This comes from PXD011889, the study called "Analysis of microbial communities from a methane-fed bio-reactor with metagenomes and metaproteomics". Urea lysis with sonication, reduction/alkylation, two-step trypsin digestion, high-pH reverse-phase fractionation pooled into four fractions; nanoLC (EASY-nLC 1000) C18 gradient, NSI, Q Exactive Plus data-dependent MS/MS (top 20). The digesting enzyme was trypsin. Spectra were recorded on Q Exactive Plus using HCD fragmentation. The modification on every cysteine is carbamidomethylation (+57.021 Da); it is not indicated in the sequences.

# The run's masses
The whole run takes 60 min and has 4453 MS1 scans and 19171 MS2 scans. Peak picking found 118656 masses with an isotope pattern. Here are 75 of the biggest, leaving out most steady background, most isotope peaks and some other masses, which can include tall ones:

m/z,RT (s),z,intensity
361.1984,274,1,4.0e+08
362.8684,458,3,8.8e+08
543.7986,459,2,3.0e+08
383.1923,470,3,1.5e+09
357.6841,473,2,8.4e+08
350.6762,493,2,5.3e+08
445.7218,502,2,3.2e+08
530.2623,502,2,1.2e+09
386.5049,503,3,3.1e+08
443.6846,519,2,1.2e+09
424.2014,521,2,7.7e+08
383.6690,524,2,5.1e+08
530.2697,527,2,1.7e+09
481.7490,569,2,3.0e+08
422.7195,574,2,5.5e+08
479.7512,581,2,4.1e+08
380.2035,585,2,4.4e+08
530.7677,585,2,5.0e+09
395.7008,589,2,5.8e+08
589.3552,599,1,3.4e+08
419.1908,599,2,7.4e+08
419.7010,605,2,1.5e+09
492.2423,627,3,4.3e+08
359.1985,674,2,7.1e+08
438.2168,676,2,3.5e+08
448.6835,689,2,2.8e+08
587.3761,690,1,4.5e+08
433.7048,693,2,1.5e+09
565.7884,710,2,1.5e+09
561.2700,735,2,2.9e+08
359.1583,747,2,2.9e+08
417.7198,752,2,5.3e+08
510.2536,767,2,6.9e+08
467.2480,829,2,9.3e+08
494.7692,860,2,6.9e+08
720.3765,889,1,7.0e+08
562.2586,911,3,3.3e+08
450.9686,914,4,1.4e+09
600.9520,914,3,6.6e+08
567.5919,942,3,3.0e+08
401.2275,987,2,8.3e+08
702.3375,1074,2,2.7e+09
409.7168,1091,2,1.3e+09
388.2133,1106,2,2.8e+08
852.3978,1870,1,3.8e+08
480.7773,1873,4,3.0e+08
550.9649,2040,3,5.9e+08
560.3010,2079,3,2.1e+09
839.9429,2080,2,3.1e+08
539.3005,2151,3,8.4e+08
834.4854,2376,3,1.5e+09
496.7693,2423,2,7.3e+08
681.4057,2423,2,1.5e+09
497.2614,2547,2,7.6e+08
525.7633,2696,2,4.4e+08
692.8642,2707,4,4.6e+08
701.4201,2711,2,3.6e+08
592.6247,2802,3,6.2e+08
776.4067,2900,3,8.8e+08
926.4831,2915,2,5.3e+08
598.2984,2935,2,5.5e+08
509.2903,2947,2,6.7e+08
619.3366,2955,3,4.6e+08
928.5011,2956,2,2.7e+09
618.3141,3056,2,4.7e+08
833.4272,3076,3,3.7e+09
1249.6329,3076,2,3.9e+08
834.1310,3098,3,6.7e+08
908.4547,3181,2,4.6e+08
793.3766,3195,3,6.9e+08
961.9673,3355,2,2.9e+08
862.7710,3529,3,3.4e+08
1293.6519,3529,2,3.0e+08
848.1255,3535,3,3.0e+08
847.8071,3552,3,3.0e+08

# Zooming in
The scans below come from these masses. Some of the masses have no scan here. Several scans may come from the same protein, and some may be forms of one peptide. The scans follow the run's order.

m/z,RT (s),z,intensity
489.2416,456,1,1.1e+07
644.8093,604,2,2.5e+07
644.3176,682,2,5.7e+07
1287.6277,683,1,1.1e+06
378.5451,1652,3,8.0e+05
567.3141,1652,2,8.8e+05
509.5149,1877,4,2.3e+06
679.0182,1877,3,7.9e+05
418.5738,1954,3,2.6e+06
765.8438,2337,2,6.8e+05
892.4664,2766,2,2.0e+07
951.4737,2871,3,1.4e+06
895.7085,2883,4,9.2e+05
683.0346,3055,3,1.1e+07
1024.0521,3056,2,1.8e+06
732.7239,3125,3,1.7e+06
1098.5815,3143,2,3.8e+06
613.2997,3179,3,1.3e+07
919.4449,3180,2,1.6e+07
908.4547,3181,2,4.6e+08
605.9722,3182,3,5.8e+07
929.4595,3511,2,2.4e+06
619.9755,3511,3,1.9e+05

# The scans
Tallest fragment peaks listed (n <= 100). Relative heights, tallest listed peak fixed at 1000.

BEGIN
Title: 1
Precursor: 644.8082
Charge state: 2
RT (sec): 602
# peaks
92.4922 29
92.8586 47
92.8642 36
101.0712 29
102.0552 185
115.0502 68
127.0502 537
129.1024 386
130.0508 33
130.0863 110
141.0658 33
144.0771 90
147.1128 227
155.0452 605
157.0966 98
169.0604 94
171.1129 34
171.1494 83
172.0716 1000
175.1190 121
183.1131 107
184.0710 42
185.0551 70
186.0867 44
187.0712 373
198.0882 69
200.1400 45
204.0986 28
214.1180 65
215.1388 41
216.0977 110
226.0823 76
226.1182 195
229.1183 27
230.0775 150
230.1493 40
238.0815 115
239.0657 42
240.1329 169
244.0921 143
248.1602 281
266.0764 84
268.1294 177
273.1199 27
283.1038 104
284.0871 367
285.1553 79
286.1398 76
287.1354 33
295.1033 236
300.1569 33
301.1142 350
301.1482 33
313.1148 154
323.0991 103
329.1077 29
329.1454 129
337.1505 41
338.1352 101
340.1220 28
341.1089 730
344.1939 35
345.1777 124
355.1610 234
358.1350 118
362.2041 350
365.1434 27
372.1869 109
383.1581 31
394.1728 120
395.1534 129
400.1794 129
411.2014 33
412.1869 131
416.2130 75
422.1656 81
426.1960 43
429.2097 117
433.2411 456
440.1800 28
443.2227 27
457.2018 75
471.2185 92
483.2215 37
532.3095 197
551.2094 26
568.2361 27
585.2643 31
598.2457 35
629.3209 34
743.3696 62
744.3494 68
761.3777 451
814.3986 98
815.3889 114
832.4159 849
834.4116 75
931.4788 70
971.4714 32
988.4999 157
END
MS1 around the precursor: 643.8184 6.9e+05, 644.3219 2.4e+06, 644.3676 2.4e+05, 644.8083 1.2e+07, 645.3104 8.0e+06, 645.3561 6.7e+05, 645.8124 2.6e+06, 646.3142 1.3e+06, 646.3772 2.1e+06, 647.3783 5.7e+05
Match: GNEGVANN[Deamidated]VANTK (55%) / GNEGVAN[Deamidated]NVANTK (40%)
Same sequence; the site is what is uncertain.
Labelled peaks (top candidate): 102.0552 -> imm E; 129.1024 -> y1-H2O; 130.0863 -> y1-NH3; 144.0771 -> a2; 147.1128 -> y1; 155.0452 -> b2-NH3; 157.0966 -> GV internal; 169.0604 -> EG-H2O internal; 171.1129 -> VA internal; 172.0716 -> b2; 186.0867 -> AN internal; 187.0712 -> EG internal; 198.0882 -> NT-H2O internal; 216.0977 -> NT internal; 226.0823 -> NE-H2O internal; 230.0775 -> NN[Deamidated] internal; 230.1493 -> y2-H2O; 244.0921 -> NE internal; 248.1602 -> y2; 268.1294 -> EGV-H2O internal; 273.1199 -> a3; 283.1038 -> b3-H2O; 284.0871 -> b3-NH3; 285.1553 -> VAN internal; 286.1398 -> EGV internal; 287.1354 -> ANT internal; 301.1142 -> b3; 329.1454 -> NN[Deamidated]V internal; 340.1220 -> b4-H2O; 341.1089 -> b4-NH3; 344.1939 -> y3-H2O; 345.1777 -> y3-NH3; 358.1350 -> b4; 362.2041 -> y3; 372.1869 -> y7-H2O^2; 400.1794 -> NEGV internal; 416.2130 -> y4-NH3; 429.2097 -> a5; 433.2411 -> y4; 440.1800 -> b5-NH3; 457.2018 -> b5; 532.3095 -> y5; 629.3209 -> y6-H2O; 743.3696 -> y7-H2O; 744.3494 -> y7-NH3; 761.3777 -> y7; 814.3986 -> y8-H2O; 815.3889 -> y8-NH3; 832.4159 -> y8; 931.4788 -> y9; 971.4714 -> y10-NH3; 988.4999 -> y10

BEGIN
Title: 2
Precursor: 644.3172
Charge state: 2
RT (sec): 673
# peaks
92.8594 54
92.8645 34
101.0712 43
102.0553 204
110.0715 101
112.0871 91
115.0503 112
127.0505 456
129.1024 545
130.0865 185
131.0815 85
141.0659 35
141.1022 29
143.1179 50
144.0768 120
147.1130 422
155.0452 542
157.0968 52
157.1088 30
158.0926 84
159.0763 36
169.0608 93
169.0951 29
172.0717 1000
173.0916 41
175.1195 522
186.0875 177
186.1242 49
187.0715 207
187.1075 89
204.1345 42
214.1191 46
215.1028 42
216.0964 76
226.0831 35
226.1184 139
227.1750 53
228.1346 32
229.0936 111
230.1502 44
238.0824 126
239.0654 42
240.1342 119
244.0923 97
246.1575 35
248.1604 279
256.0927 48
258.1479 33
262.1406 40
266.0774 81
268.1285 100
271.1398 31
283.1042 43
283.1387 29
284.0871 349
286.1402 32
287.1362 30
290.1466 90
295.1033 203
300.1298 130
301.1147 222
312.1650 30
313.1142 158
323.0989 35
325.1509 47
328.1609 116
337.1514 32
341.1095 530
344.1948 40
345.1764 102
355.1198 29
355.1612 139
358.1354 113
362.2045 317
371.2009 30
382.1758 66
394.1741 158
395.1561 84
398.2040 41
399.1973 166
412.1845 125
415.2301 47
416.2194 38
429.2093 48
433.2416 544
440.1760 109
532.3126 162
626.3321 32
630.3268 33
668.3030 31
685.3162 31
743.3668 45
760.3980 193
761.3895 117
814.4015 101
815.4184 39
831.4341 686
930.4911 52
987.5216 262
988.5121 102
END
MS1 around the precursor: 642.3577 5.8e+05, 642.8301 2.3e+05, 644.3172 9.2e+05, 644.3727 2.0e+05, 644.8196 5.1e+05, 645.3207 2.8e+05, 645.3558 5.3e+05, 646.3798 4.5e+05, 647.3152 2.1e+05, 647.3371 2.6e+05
Match: GNEGVANNVANTK (99%)
Labelled peaks: 102.0553 -> imm E; 129.1024 -> y1-H2O; 130.0865 -> y1-NH3; 144.0768 -> a2; 147.1130 -> y1; 155.0452 -> b2-NH3; 157.0968 -> GV internal; 158.0926 -> AN-CO internal; 159.0763 -> EG-CO internal; 169.0608 -> EG-H2O internal; 172.0717 -> b2; 186.0875 -> AN internal; 186.1242 -> NV-CO internal; 187.0715 -> EG internal; 214.1191 -> NV internal; 216.0964 -> NT internal; 226.0831 -> NE-H2O internal; 228.1346 -> GVA internal; 229.0936 -> NN internal; 230.1502 -> y2-H2O; 244.0923 -> NE internal; 248.1604 -> y2; 268.1285 -> EGV-H2O internal; 283.1042 -> b3-H2O; 284.0871 -> b3-NH3; 286.1402 -> EGV internal; 287.1362 -> ANT internal; 300.1298 -> ANN internal; 301.1147 -> b3; 328.1609 -> NNV internal; 341.1095 -> b4-NH3; 344.1948 -> y3-H2O; 345.1764 -> y3-NH3; 358.1354 -> b4; 362.2045 -> y3; 399.1973 -> VANN internal; 415.2301 -> y4-H2O; 416.2194 -> y8^2; 433.2416 -> y4; 440.1760 -> b5-NH3; 532.3126 -> y5; 743.3668 -> y7-NH3; 760.3980 -> y7; 814.4015 -> y8-NH3; 831.4341 -> y8; 930.4911 -> y9; 987.5216 -> y10

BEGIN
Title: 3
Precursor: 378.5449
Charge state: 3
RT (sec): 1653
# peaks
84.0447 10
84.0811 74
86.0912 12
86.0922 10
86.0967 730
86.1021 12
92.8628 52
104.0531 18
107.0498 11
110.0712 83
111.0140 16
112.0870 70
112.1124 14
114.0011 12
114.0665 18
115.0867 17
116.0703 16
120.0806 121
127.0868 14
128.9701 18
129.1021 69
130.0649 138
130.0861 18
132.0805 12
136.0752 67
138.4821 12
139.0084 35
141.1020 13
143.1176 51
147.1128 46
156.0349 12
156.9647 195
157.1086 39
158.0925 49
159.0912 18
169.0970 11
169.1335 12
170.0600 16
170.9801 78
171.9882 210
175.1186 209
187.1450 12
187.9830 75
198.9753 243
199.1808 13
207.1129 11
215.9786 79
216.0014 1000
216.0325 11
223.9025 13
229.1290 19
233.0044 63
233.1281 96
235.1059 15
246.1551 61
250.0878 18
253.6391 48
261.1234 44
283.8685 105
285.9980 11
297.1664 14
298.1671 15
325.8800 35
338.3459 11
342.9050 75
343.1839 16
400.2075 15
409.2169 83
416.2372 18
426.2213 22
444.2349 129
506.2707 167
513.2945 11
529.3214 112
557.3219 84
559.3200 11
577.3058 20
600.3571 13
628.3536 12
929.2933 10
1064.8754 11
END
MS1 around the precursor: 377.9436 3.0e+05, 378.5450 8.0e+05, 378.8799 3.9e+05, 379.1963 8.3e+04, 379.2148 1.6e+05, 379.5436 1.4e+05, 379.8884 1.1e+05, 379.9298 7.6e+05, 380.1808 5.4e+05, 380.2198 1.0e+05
Match: RWTIAPYAR (99%)
Labelled peaks: 86.0967 -> imm L/I; 112.0870 -> imm R-NH3; 136.0752 -> imm Y; 157.1086 -> y1-H2O; 158.0925 -> y1-NH3; 159.0912 -> imm W; 175.1186 -> y1; 229.1290 -> y2-NH3; 246.1551 -> y2; 253.6391 -> y4^2; 343.1839 -> b2; 409.2169 -> y3; 416.2372 -> a3; 426.2213 -> b3-H2O; 444.2349 -> b3; 506.2707 -> y4; 529.3214 -> a4; 557.3219 -> b4; 577.3058 -> y5; 600.3571 -> a5; 628.3536 -> b5

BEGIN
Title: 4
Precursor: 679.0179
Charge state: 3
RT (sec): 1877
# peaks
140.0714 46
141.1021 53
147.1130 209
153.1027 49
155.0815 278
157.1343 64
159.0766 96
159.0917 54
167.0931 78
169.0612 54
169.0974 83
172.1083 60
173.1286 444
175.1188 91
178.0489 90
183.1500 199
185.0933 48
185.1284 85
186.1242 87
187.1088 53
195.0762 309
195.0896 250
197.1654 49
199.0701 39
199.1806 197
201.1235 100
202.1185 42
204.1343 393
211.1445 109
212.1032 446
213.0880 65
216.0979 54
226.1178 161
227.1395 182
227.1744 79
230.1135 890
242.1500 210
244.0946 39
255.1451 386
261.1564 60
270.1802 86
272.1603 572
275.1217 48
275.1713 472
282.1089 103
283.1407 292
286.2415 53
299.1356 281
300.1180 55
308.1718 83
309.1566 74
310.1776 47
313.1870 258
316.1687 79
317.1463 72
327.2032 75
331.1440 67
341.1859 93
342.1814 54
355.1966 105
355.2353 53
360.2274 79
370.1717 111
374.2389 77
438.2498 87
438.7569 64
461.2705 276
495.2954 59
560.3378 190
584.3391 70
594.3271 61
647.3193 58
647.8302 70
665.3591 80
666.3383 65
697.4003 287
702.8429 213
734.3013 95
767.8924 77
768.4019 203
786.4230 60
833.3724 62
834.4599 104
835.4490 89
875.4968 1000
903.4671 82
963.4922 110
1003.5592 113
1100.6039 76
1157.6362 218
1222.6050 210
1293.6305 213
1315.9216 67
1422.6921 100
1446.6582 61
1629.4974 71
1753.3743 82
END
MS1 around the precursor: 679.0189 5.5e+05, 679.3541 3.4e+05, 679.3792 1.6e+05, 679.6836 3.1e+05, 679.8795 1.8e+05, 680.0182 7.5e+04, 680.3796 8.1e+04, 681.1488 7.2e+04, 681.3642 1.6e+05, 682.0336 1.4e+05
Match: TQSALLQAMQEHHVSVAGK (99%)
Labelled peaks: 147.1130 -> y1; 186.1242 -> y2-H2O; 187.1088 -> y2-NH3; 202.1185 -> a2; 204.1343 -> y2; 212.1032 -> b2-H2O; 213.0880 -> b2-NH3; 230.1135 -> b2; 272.1603 -> y6-NH3^2; 275.1713 -> y3; 299.1356 -> b3-H2O; 300.1180 -> b3-NH3; 313.1870 -> LQA internal; 317.1463 -> b3; 331.1440 -> QAM internal; 355.2353 -> LLQ internal; 370.1717 -> b4-H2O; 374.2389 -> y4; 461.2705 -> y5; 560.3378 -> y6; 647.3193 -> y12^2; 697.4003 -> y7; 702.8429 -> y13-NH3^2; 767.8924 -> y14^2; 834.4599 -> y8; 903.4671 -> y17^2; 963.4922 -> y9; 1222.6050 -> y11; 1293.6305 -> y12

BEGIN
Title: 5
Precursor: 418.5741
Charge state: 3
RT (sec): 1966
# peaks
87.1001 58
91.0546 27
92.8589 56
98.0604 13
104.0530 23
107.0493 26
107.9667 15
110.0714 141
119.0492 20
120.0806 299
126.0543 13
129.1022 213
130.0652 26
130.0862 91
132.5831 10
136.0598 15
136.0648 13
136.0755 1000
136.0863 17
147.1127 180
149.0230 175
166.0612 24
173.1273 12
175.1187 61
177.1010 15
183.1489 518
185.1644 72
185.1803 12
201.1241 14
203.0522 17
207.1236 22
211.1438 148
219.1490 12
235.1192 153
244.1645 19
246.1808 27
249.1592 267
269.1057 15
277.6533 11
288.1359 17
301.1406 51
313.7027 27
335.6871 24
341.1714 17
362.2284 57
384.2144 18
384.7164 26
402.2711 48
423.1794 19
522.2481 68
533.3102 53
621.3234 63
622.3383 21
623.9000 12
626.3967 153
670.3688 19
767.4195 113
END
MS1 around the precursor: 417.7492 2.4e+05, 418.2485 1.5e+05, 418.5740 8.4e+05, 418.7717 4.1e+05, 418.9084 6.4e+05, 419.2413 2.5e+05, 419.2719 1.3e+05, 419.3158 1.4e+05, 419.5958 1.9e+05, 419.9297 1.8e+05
Match: LYPLPHMGVVK (98%)
Labelled peaks: 104.0530 -> imm M; 110.0714 -> imm H; 129.1022 -> y1-H2O; 130.0862 -> y1-NH3; 136.0755 -> imm Y; 147.1127 -> y1; 173.1273 -> y3^2; 183.1489 -> PL-CO internal; 207.1236 -> PH-CO internal; 211.1438 -> PL internal; 235.1192 -> PH internal; 246.1808 -> y2; 249.1592 -> a2; 269.1057 -> HM internal; 288.1359 -> MGV internal; 335.6871 -> y6^2; 384.2144 -> y7^2; 402.2711 -> y4; 423.1794 -> PHMG internal; 522.2481 -> PHMGV internal; 533.3102 -> y5; 670.3688 -> y6; 767.4195 -> y7

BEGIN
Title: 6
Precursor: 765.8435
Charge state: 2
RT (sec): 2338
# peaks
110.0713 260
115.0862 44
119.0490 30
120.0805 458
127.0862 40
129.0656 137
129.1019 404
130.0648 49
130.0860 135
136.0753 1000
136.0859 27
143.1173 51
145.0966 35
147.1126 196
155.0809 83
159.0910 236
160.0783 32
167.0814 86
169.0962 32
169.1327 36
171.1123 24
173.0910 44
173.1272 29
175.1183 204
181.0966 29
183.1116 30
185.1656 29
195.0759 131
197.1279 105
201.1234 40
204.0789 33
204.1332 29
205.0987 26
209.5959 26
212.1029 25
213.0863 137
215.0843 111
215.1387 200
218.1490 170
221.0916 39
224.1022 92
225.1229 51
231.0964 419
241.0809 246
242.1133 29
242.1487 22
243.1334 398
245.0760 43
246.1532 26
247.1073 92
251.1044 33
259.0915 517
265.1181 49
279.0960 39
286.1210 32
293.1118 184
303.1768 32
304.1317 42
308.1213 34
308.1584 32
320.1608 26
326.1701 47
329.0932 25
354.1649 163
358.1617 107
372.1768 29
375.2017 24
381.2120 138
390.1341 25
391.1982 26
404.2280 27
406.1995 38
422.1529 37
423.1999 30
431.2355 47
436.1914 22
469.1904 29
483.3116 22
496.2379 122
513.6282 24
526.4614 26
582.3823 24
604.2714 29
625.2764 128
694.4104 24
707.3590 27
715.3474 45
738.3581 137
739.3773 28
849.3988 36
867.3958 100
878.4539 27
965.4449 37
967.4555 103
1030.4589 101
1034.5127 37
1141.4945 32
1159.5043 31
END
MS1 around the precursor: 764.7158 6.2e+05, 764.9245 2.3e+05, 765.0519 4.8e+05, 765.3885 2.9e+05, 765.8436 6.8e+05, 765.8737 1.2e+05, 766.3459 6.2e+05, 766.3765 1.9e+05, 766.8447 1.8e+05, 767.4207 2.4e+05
Match: EELEYEIEDYAK (99%)
Labelled peaks: 129.1019 -> y1-H2O; 130.0860 -> y1-NH3; 136.0753 -> imm Y; 147.1126 -> y1; 201.1234 -> y2-NH3; 215.1387 -> EL-CO internal; 218.1490 -> y2; 225.1229 -> EL-H2O internal; 231.0964 -> a2; 241.0809 -> b2-H2O; 243.1334 -> EL internal; 245.0760 -> ED internal; 259.0915 -> b2; 265.1181 -> EY-CO internal; 279.0960 -> DY internal; 293.1118 -> EY internal; 354.1649 -> b3-H2O; 358.1617 -> IED internal; 372.1768 -> b3; 381.2120 -> y3; 422.1529 -> EYE internal; 496.2379 -> y4; 625.2764 -> y5; 738.3581 -> y6; 849.3988 -> y7-H2O; 867.3958 -> y7; 1030.4589 -> y8; 1141.4945 -> y9-H2O; 1159.5043 -> y9

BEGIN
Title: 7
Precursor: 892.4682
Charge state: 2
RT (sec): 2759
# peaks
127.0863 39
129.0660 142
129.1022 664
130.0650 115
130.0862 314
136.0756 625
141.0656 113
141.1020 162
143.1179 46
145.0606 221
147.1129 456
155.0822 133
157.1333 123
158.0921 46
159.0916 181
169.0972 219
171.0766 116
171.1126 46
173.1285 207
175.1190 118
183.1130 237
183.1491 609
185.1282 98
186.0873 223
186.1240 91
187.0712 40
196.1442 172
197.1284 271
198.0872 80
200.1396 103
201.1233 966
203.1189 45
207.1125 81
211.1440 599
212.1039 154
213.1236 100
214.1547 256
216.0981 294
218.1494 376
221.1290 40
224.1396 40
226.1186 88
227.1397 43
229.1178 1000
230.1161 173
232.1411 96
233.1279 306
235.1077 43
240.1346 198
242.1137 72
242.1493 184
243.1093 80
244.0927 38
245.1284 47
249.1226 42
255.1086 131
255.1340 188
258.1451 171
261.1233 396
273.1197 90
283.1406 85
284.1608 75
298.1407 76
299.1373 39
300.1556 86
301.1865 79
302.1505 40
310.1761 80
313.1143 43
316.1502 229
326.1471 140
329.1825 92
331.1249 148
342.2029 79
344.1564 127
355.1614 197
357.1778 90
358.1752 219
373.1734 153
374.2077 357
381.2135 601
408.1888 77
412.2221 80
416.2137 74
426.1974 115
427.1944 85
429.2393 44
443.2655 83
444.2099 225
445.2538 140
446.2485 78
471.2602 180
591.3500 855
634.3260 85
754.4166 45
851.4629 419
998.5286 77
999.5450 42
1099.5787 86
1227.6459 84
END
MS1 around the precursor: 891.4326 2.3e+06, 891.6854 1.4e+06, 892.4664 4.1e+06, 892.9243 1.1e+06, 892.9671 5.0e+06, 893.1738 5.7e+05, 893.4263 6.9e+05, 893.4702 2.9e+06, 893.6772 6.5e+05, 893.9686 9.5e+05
Match: LDISGAGATFPYPIYAK (55%) / IDISGAGATFPYPIYAK (45%)
These differ only by I and L, which have the same mass.
Labelled peaks (top candidate): 129.1022 -> y1-H2O; 130.0862 -> y1-NH3; 136.0756 -> imm Y; 147.1129 -> y1; 186.0873 -> GAG internal; 198.0872 -> SGA-H2O internal; 200.1396 -> y2-H2O; 201.1233 -> a2; 216.0981 -> SGA internal; 218.1494 -> y2; 229.1178 -> b2; 240.1346 -> ISG-H2O internal; 258.1451 -> ISG internal; 273.1197 -> SGAG internal; 298.1407 -> DIS-H2O internal; 316.1502 -> DIS internal; 329.1825 -> ISGA internal; 342.2029 -> b3; 358.1752 -> PYP internal; 373.1734 -> DISG internal; 374.2077 -> YPI internal; 381.2135 -> y3; 408.1888 -> FPY internal; 429.2393 -> b4; 471.2602 -> PYPI internal; 591.3500 -> y5; 634.3260 -> PYPIY internal; 754.4166 -> y6; 851.4629 -> y7; 998.5286 -> y8; 1099.5787 -> y9; 1227.6459 -> y11

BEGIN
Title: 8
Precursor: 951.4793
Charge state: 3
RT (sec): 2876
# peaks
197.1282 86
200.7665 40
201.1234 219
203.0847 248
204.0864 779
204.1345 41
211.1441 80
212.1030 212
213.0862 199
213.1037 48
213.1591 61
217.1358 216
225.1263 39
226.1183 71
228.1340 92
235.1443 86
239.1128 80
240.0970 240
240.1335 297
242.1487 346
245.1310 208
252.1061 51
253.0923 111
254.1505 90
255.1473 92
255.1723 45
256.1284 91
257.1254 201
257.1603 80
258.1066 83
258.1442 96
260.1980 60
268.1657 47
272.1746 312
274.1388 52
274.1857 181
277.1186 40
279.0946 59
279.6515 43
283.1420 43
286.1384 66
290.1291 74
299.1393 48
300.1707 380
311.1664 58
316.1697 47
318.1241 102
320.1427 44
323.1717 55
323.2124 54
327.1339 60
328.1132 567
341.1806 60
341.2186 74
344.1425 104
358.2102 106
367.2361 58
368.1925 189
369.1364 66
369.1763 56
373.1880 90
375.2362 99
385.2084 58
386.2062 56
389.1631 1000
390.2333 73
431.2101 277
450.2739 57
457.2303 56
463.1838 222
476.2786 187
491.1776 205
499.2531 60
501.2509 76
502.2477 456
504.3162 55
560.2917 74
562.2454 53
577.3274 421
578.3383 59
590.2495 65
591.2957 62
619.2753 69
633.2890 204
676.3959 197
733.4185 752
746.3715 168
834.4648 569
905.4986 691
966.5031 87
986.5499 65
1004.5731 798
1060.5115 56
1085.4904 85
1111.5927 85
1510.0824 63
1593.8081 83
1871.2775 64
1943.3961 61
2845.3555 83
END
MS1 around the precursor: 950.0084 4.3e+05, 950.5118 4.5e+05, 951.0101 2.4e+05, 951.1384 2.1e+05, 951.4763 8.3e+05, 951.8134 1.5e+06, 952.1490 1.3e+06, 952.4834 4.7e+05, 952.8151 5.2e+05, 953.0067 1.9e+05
Match: AMWLMLQQEKPDDYVVATGVTTTVR (99%)
Labelled peaks: 201.1234 -> VT internal; 203.0847 -> b2; 213.0862 -> PD internal; 217.1358 -> LM-CO internal; 240.0970 -> QE-H2O internal; 240.1335 -> EK-H2O internal; 242.1487 -> LQ internal; 245.1310 -> LM internal; 257.1254 -> QQ internal; 257.1603 -> y2-NH3; 258.1066 -> QE internal; 258.1442 -> EK internal; 272.1746 -> WL-CO internal; 274.1857 -> y2; 279.0946 -> DY internal; 290.1291 -> MW-CO internal; 300.1707 -> WL internal; 318.1241 -> MW internal; 328.1132 -> PDD internal; 341.1806 -> KPD internal; 358.2102 -> y3-NH3; 373.1880 -> MLQ internal; 375.2362 -> y3; 389.1631 -> b3; 431.2101 -> MWL internal; 476.2786 -> y4; 491.1776 -> PDDY internal; 499.2531 -> LQQE internal; 501.2509 -> MLQQ internal; 502.2477 -> b4; 577.3274 -> y5; 633.2890 -> b5; 676.3959 -> y6; 733.4185 -> y7; 746.3715 -> b6; 834.4648 -> y8; 905.4986 -> y9; 986.5499 -> y10-H2O; 1004.5731 -> y10; 1060.5115 -> b18^2; 1593.8081 -> y15

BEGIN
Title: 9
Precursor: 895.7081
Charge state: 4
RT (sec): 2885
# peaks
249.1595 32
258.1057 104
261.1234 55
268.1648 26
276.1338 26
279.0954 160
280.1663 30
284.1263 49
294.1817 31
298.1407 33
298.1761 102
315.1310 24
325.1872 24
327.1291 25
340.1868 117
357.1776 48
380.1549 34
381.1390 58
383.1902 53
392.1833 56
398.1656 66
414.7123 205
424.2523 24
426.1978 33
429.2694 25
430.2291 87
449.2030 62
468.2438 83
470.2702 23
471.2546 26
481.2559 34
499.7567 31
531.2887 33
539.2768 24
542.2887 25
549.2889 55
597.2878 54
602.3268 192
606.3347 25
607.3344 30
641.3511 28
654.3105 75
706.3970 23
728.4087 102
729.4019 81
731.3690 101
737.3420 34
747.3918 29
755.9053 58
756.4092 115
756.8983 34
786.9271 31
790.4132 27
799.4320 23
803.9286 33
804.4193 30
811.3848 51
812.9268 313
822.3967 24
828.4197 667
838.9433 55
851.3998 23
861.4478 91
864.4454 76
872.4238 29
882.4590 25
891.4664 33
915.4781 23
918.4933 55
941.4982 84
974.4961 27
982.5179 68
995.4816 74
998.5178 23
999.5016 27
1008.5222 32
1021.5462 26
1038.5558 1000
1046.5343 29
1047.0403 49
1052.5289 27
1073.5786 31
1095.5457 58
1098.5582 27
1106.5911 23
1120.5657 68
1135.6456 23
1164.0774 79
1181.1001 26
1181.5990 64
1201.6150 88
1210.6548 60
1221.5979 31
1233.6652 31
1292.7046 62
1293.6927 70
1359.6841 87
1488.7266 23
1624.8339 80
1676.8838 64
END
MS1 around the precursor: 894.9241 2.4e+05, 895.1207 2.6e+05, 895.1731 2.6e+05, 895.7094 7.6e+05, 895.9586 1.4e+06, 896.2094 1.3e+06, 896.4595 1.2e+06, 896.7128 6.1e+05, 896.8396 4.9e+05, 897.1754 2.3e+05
Match: YDLPQPFHVLATQNPLEQEGTYPLPEAQLDR (90%)
Labelled peaks: 258.1057 -> EQ internal; 261.1234 -> YP internal; 279.0954 -> b2; 298.1407 -> PEA internal; 315.1310 -> QEG internal; 325.1872 -> NPL internal; 340.1868 -> PLE internal; 357.1776 -> y6-H2O^2; 392.1833 -> b3; 414.7123 -> y7^2; 426.1978 -> PEAQ internal; 468.2438 -> PLEQ internal; 471.2546 -> y8^2; 481.2559 -> PFHV internal; 531.2887 -> y4; 597.2878 -> PLEQE internal; 602.3268 -> y5; 654.3105 -> PLEQEG internal; 731.3690 -> y6; 811.3848 -> y7-NH3; 828.4197 -> y7; 861.4478 -> b15^2; 941.4982 -> y8; 982.5179 -> b17^2; 1021.5462 -> y9-NH3; 1038.5558 -> y9; 1046.5343 -> b18^2; 1047.0403 -> b18^2 13C; 1181.1001 -> b21-H2O^2; 1181.5990 -> b21-H2O^2 13C; 1201.6150 -> y10; 1359.6841 -> y12; 1488.7266 -> y13; 1624.8339 -> b14

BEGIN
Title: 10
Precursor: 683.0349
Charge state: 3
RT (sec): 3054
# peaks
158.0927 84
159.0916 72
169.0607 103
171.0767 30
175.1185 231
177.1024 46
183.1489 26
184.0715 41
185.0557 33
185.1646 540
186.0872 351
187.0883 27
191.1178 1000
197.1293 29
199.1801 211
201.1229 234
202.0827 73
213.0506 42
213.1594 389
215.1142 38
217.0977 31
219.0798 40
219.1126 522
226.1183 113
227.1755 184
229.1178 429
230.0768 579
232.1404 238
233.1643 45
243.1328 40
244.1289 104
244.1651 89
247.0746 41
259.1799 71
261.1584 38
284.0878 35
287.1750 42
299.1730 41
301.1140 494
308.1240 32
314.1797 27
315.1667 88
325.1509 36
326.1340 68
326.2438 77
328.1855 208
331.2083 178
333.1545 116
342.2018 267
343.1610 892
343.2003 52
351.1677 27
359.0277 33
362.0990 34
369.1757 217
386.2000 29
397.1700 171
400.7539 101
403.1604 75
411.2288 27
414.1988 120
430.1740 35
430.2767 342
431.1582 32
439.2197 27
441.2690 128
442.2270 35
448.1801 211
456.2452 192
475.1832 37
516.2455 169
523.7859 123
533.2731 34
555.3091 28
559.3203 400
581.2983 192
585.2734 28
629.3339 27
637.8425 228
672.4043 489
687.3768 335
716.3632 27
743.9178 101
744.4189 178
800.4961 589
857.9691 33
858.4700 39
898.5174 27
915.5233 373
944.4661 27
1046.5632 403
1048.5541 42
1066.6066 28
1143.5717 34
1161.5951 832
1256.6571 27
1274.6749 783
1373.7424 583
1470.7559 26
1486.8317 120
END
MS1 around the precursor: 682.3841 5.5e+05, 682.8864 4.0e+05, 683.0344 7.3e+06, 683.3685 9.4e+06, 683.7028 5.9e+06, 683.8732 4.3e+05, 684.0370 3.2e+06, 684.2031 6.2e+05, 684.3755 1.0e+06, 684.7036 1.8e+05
Match: FANDLIVIDMDKLEVVGR (99%)
Labelled peaks: 158.0927 -> y1-NH3; 175.1185 -> y1; 185.1646 -> IV-CO internal; 186.0872 -> AN internal; 187.0883 -> AN internal 13C; 191.1178 -> a2; 199.1801 -> LI-CO internal; 201.1229 -> DL-CO internal; 202.0827 -> ND-CO internal; 213.1594 -> IV internal; 215.1142 -> y2-NH3; 219.0798 -> DM-CO internal; 219.1126 -> b2; 227.1755 -> LI internal; 229.1178 -> DL internal; 230.0768 -> ND internal; 232.1404 -> y2; 243.1328 -> LE internal; 244.1289 -> DK internal; 247.0746 -> DM internal; 301.1140 -> AND internal; 314.1797 -> y3-NH3; 326.2438 -> LIV internal; 328.1855 -> VID internal; 331.2083 -> y3; 333.1545 -> b3; 342.2018 -> DLI internal; 343.1610 -> NDL internal; 362.0990 -> DMD internal; 400.7539 -> y7^2; 414.1988 -> ANDL internal; 430.1740 -> b4-H2O; 430.2767 -> y4; 431.1582 -> b4-NH3; 441.2690 -> DLIV internal; 448.1801 -> b4; 456.2452 -> NDLI internal; 475.1832 -> IDMD internal; 523.7859 -> y9^2; 559.3203 -> y5; 581.2983 -> y10^2; 629.3339 -> y11-NH3^2; 637.8425 -> y11^2; 672.4043 -> y6; 687.3768 -> y12^2; 743.9178 -> y13^2; 744.4189 -> y13^2 13C; 800.4961 -> y7; 857.9691 -> y15^2; 858.4700 -> y15^2 13C; 915.5233 -> y8; 1046.5632 -> y9; 1143.5717 -> y10-H2O; 1161.5951 -> y10; 1256.6571 -> y11-H2O; 1274.6749 -> y11; 1373.7424 -> y12; 1470.7559 -> b13-H2O; 1486.8317 -> y13

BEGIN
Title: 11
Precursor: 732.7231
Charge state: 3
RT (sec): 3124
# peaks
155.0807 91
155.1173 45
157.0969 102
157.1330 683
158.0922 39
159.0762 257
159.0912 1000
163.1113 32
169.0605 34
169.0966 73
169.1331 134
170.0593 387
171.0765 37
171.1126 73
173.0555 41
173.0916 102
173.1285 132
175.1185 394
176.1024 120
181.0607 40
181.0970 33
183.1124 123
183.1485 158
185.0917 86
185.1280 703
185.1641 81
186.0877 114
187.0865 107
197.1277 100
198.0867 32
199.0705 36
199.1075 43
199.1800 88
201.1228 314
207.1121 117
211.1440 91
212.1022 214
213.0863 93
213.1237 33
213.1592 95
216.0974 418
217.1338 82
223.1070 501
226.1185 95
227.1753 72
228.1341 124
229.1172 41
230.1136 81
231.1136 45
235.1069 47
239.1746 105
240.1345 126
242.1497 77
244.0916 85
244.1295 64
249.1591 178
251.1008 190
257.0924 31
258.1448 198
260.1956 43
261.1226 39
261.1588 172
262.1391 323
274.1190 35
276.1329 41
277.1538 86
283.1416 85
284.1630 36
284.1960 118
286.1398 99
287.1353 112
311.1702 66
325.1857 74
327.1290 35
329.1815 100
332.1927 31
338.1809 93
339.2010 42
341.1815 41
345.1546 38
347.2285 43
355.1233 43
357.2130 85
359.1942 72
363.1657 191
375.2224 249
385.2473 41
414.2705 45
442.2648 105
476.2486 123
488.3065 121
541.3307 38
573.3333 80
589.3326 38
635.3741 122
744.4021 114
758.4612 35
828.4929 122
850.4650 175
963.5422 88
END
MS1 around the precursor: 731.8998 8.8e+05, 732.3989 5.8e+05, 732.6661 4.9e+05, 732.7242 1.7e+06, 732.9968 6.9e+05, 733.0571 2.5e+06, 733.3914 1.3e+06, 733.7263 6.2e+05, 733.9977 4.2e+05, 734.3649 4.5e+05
Match: ALVTGVTGQDGAYLSQFLLDK (99%)
Labelled peaks: 157.1330 -> a2; 185.1280 -> b2; 240.1345 -> VTG-H2O internal; 244.0916 -> DGA internal; 244.1295 -> y2-H2O; 258.1448 -> VTG internal; 262.1391 -> y2; 284.1960 -> b3; 287.1353 -> TGQ internal; 311.1702 -> LSQ-H2O internal; 329.1815 -> LSQ internal; 345.1546 -> SQF-H2O internal; 357.2130 -> y3-H2O; 359.1942 -> TGVT internal; 363.1657 -> SQF internal; 375.2224 -> y3; 385.2473 -> b4; 414.2705 -> a5; 442.2648 -> b5; 476.2486 -> LSQF internal; 488.3065 -> y4; 541.3307 -> b6; 635.3741 -> y5; 850.4650 -> y7; 963.5422 -> y8

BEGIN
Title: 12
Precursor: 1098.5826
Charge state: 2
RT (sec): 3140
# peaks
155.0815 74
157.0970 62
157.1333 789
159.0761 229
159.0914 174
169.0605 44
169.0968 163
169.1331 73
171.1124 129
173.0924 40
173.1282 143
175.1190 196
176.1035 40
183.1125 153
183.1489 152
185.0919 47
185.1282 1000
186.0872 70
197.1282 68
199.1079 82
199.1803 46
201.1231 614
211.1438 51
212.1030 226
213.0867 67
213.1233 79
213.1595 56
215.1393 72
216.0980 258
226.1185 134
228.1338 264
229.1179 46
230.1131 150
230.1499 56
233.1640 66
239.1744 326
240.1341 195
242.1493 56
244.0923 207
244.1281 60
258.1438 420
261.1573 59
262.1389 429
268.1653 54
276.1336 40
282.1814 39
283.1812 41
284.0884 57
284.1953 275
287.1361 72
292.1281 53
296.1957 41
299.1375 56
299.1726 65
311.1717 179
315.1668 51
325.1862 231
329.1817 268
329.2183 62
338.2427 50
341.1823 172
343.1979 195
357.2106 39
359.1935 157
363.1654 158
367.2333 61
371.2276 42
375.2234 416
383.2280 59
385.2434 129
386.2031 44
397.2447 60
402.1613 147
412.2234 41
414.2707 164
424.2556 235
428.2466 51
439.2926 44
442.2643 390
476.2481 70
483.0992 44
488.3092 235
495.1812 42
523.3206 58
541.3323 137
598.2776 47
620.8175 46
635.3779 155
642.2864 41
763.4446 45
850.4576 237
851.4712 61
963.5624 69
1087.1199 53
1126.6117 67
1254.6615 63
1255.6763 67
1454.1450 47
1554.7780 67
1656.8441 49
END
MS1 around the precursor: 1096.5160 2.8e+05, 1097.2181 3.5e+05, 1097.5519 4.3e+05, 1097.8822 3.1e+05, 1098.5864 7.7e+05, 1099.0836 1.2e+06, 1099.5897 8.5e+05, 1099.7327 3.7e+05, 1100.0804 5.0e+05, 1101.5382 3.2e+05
Same neutral mass as scan 11, at another charge and at about the same time. Shared peaks include scan 11's b4, b5, b6, y2, y3, y4, y5 and y7.
Match: ALVTGVTGQDGAYLSQFLLDK (99%)
Labelled peaks: 157.1333 -> a2; 185.1282 -> b2; 240.1341 -> VTG-H2O internal; 244.0923 -> DGA internal; 244.1281 -> y2-H2O; 258.1438 -> VTG internal; 262.1389 -> y2; 284.1953 -> b3; 287.1361 -> TGQ internal; 292.1281 -> GAY internal; 311.1717 -> LSQ-H2O internal; 315.1668 -> GVTG internal; 329.1817 -> LSQ internal; 357.2106 -> y3-H2O; 359.1935 -> TGVT internal; 363.1654 -> SQF internal; 367.2333 -> b4-H2O; 371.2276 -> LVTG internal; 375.2234 -> y3; 385.2434 -> b4; 386.2031 -> VTGQ internal; 402.1613 -> TGQD internal; 414.2707 -> a5; 424.2556 -> b5-H2O; 442.2643 -> b5; 476.2481 -> LSQF internal; 488.3092 -> y4; 523.3206 -> b6-H2O; 541.3323 -> b6; 635.3779 -> y5; 850.4576 -> y7; 1126.6117 -> y9; 1254.6615 -> y11; 1554.7780 -> y14

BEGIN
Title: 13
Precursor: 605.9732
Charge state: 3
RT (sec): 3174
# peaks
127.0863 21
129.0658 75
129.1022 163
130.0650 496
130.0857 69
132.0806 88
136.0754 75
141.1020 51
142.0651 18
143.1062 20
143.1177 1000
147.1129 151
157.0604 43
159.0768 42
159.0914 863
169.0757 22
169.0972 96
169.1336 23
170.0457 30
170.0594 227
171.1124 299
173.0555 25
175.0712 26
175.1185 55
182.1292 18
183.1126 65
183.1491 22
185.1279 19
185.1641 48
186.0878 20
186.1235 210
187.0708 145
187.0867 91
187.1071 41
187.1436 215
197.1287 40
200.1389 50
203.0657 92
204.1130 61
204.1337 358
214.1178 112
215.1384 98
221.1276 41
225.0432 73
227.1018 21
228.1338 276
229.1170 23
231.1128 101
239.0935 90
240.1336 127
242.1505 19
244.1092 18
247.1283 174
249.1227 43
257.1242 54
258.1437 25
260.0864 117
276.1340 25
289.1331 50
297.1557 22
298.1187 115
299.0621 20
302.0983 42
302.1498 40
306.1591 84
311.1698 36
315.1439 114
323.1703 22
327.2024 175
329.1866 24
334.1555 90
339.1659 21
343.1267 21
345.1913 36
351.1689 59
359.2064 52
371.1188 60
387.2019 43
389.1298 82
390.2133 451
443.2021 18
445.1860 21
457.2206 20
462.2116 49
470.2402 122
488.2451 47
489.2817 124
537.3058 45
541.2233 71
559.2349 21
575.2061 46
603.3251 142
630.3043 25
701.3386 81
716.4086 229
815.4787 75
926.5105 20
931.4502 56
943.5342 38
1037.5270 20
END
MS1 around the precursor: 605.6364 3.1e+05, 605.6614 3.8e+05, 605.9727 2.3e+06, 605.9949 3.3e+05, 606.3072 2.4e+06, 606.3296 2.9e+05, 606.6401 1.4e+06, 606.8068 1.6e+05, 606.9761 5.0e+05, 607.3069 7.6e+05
Match: GLSDGEWQQVLNVWGK (99%)
Labelled peaks: 129.1022 -> y1-H2O; 130.0857 -> y1-NH3; 143.1177 -> a2; 147.1129 -> y1; 159.0768 -> GE-CO internal; 159.0914 -> imm W; 171.1124 -> b2; 173.0555 -> DG internal; 175.0712 -> SD-CO internal; 186.1235 -> y2-H2O; 187.0708 -> GE internal; 187.1071 -> y2-NH3; 200.1389 -> QV-CO internal; 203.0657 -> SD internal; 204.1337 -> y2; 214.1178 -> NV internal; 228.1338 -> QV internal; 240.1336 -> b3-H2O; 244.1092 -> WG internal; 257.1242 -> QQ internal; 258.1437 -> b3; 260.0864 -> SDG internal; 302.0983 -> DGE internal; 315.1439 -> WQ internal; 327.2024 -> VLN internal; 389.1298 -> SDGE internal; 390.2133 -> y3; 443.2021 -> WQQ internal; 457.2206 -> NVWG internal; 489.2817 -> y4; 541.2233 -> b6-H2O; 559.2349 -> b6; 603.3251 -> y5; 716.4086 -> y6; 815.4787 -> y7; 926.5105 -> y8-NH3; 943.5342 -> y8

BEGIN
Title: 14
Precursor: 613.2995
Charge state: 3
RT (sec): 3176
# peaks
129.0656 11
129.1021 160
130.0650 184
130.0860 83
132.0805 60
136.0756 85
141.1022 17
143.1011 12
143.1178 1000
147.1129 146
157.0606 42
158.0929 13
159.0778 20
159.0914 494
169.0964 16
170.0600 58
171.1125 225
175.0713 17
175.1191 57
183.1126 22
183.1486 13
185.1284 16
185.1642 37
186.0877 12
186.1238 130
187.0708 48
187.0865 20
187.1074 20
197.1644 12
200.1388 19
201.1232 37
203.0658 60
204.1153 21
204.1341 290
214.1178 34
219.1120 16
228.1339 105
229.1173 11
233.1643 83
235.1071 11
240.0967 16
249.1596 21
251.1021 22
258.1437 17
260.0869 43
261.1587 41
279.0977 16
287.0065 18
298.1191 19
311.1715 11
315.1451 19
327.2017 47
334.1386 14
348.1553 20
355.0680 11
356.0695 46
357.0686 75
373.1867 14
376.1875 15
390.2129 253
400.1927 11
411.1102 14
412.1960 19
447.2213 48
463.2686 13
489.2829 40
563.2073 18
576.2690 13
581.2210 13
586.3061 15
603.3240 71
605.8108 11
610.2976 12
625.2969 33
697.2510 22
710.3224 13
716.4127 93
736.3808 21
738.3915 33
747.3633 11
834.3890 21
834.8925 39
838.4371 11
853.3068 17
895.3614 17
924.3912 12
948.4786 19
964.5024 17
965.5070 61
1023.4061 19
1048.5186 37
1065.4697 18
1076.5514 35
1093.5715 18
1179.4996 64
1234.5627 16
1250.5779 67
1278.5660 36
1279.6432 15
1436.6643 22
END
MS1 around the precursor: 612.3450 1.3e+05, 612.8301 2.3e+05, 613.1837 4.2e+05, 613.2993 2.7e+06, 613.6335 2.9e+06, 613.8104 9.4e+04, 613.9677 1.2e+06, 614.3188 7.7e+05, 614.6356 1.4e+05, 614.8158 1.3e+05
Against scan 13, this peptide measures about 21.98 Da heavier. The peaks in common include that scan's b2, b3, y1, y2, y3, y4, y5 and y6. Shifted by that mass: that scan's b6 to 581.2210.
Match: GLSDGEWQQVLNVWGK plus a sodium ion in place of a proton (+21.982 Da), site not determined (90%)
Labelled peaks: 129.1021 -> y1-H2O; 130.0860 -> y1-NH3; 143.1178 -> a2; 147.1129 -> y1; 159.0914 -> imm W; 171.1125 -> b2; 175.0713 -> SD-CO internal; 183.1126 -> LS-H2O internal; 186.1238 -> y2-H2O; 187.1074 -> y2-NH3; 200.1388 -> QV-CO internal; 201.1232 -> LS internal; 203.0658 -> SD internal; 204.1341 -> y2; 214.1178 -> NV internal; 228.1339 -> QV internal; 258.1437 -> b3; 260.0869 -> SDG internal; 315.1451 -> WQ internal; 327.2017 -> VLN internal; 373.1867 -> y3-NH3; 390.2129 -> y3; 411.1102 -> SDGE[Cation:Na] internal; 489.2829 -> y4; 563.2073 -> b6-H2O; 581.2210 -> b6; 586.3061 -> y5-NH3; 603.3240 -> y5; 716.4127 -> y6; 834.3890 -> y14^2; 834.8925 -> y14^2 13C; 895.3614 -> b8; 1023.4061 -> b9

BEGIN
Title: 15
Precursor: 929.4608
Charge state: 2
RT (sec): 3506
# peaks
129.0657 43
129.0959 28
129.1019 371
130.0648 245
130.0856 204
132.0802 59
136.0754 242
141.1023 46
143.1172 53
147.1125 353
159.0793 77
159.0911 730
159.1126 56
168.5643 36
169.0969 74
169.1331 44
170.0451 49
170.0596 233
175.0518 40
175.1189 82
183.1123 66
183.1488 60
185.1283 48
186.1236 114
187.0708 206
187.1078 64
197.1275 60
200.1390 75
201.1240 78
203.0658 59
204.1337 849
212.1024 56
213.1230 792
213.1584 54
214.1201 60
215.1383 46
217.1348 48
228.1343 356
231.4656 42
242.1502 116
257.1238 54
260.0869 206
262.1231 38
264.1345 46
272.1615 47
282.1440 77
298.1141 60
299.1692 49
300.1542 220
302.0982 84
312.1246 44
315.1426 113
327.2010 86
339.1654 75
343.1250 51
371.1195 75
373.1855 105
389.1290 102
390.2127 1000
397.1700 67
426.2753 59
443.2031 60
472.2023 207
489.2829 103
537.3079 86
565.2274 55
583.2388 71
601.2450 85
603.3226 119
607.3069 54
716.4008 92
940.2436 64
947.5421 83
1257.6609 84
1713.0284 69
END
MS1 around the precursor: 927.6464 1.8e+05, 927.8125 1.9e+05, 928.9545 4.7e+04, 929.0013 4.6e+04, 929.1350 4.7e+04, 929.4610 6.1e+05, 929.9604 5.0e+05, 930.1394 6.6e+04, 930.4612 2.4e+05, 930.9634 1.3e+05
Compared with scan 13, this peptide measures about 42.01 Da heavier. Recurring here: that scan's y1, y2, y3, y4, y5 and y6. Moved by the same mass: that scan's b2 to 213.1230, b3 to 300.1542, b6 to 601.2450.
Match: [Acetyl]-GLSDGEWQQVLNVWGK (99%)
Labelled peaks: 129.1019 -> y1-H2O; 130.0856 -> y1-NH3; 147.1125 -> y1; 159.0911 -> imm W; 183.1123 -> LS-H2O internal; 185.1283 -> a2; 186.1236 -> y2-H2O; 187.0708 -> GE internal; 187.1078 -> y2-NH3; 200.1390 -> QV-CO internal; 201.1240 -> LS internal; 203.0658 -> SD internal; 204.1337 -> y2; 213.1230 -> b2; 213.1584 -> VL internal; 214.1201 -> NV internal; 228.1343 -> QV internal; 257.1238 -> QQ internal; 260.0869 -> SDG internal; 272.1615 -> a3; 282.1440 -> b3-H2O; 300.1542 -> b3; 302.0982 -> DGE internal; 315.1426 -> WQ internal; 327.2010 -> VLN internal; 373.1855 -> y3-NH3; 389.1290 -> SDGE internal; 390.2127 -> y3; 397.1700 -> b4-H2O; 443.2031 -> WQQ internal; 472.2023 -> b5; 489.2829 -> y4; 583.2388 -> b6-H2O; 601.2450 -> b6; 603.3226 -> y5; 716.4008 -> y6; 1257.6609 -> y10

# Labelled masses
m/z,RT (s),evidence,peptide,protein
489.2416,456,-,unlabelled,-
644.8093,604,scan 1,GNEGVANN[Deamidated]VANTK (site uncertain),Phosphate-binding protein PstS (A0A9W6LQJ7)
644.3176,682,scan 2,GNEGVANNVANTK,Phosphate-binding protein PstS (A0A9W6LQJ7)
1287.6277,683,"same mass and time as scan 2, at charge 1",GNEGVANNVANTK,Phosphate-binding protein PstS (A0A9W6LQJ7)
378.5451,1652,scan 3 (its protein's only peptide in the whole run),RWTIAPYAR,Tetratricopeptide repeat protein (A0A9W6GTI1) (rests on one peptide)
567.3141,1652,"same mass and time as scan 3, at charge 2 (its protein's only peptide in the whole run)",RWTIAPYAR,Tetratricopeptide repeat protein (A0A9W6GTI1) (rests on one peptide)
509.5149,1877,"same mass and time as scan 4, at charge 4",TQSALLQAMQEHHVSVAGK,ATPase (A0A9W6GUE3)
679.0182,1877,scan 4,TQSALLQAMQEHHVSVAGK,ATPase (A0A9W6GUE3)
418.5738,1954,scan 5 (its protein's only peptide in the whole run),LYPLPHMGVVK,Succinate dehydrogenase iron-sulfur subunit (A0A9W6LSA2) (rests on one peptide)
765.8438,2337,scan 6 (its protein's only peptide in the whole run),EELEYEIEDYAK,Ubiquinone biosynthesis protein UbiH (A0ABX6EL45) (rests on one peptide)
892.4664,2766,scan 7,LDISGAGATFPYPIYAK (I or L uncertain),Phosphate-binding protein PstS (A0A9W6LQJ7)
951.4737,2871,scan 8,AMWLMLQQEKPDDYVVATGVTTTVR,gmd
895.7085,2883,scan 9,YDLPQPFHVLATQNPLEQEGTYPLPEAQLDR,ATPase (A0A9W6GUE3)
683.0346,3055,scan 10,FANDLIVIDMDKLEVVGR,Copper oxidase (A0A3G8MDN6)
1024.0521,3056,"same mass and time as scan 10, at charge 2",FANDLIVIDMDKLEVVGR,Copper oxidase (A0A3G8MDN6)
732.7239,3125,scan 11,ALVTGVTGQDGAYLSQFLLDK,gmd
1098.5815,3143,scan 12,ALVTGVTGQDGAYLSQFLLDK,gmd
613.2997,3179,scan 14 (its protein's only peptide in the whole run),GLSDGEWQQVLNVWGK with a sodium ion in place of a proton (+21.982 Da); the site is not settled,"MB of Equus caballus, a contaminant (rests on one peptide)"
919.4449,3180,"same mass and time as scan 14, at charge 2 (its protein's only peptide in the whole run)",GLSDGEWQQVLNVWGK with a sodium ion in place of a proton (+21.982 Da); the site is not settled,"MB of Equus caballus, a contaminant (rests on one peptide)"
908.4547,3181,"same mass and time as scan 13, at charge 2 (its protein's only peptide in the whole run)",GLSDGEWQQVLNVWGK,"MB of Equus caballus, a contaminant (rests on one peptide)"
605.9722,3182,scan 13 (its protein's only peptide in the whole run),GLSDGEWQQVLNVWGK,"MB of Equus caballus, a contaminant (rests on one peptide)"
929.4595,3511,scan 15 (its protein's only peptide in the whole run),[Acetyl]-GLSDGEWQQVLNVWGK,"MB of Equus caballus, a contaminant (rests on one peptide)"
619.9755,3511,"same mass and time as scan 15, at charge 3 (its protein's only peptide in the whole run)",[Acetyl]-GLSDGEWQQVLNVWGK,"MB of Equus caballus, a contaminant (rests on one peptide)"

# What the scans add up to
- Scans 1, 2 and 7: 2 peptides of Phosphate-binding protein PstS (pstS_1, A0A9W6LQJ7, Methylocystis echinoides). These scans cover residues 31-47 and 205-217 of its 352 residues.
- Scans 4 and 9: 2 peptides of ATPase (LMG27198_22440, A0A9W6GUE3, Methylocystis echinoides). These scans cover residues 135-153 and 155-185 of its 333 residues.
- Scans 8, 11 and 12: 2 peptides of GDP-mannose 4,6-dehydratase (gmd, A0A3G8M7U0, Methylocystis rosea). These scans cover residues 5-25 and 231-255 of its 327 residues.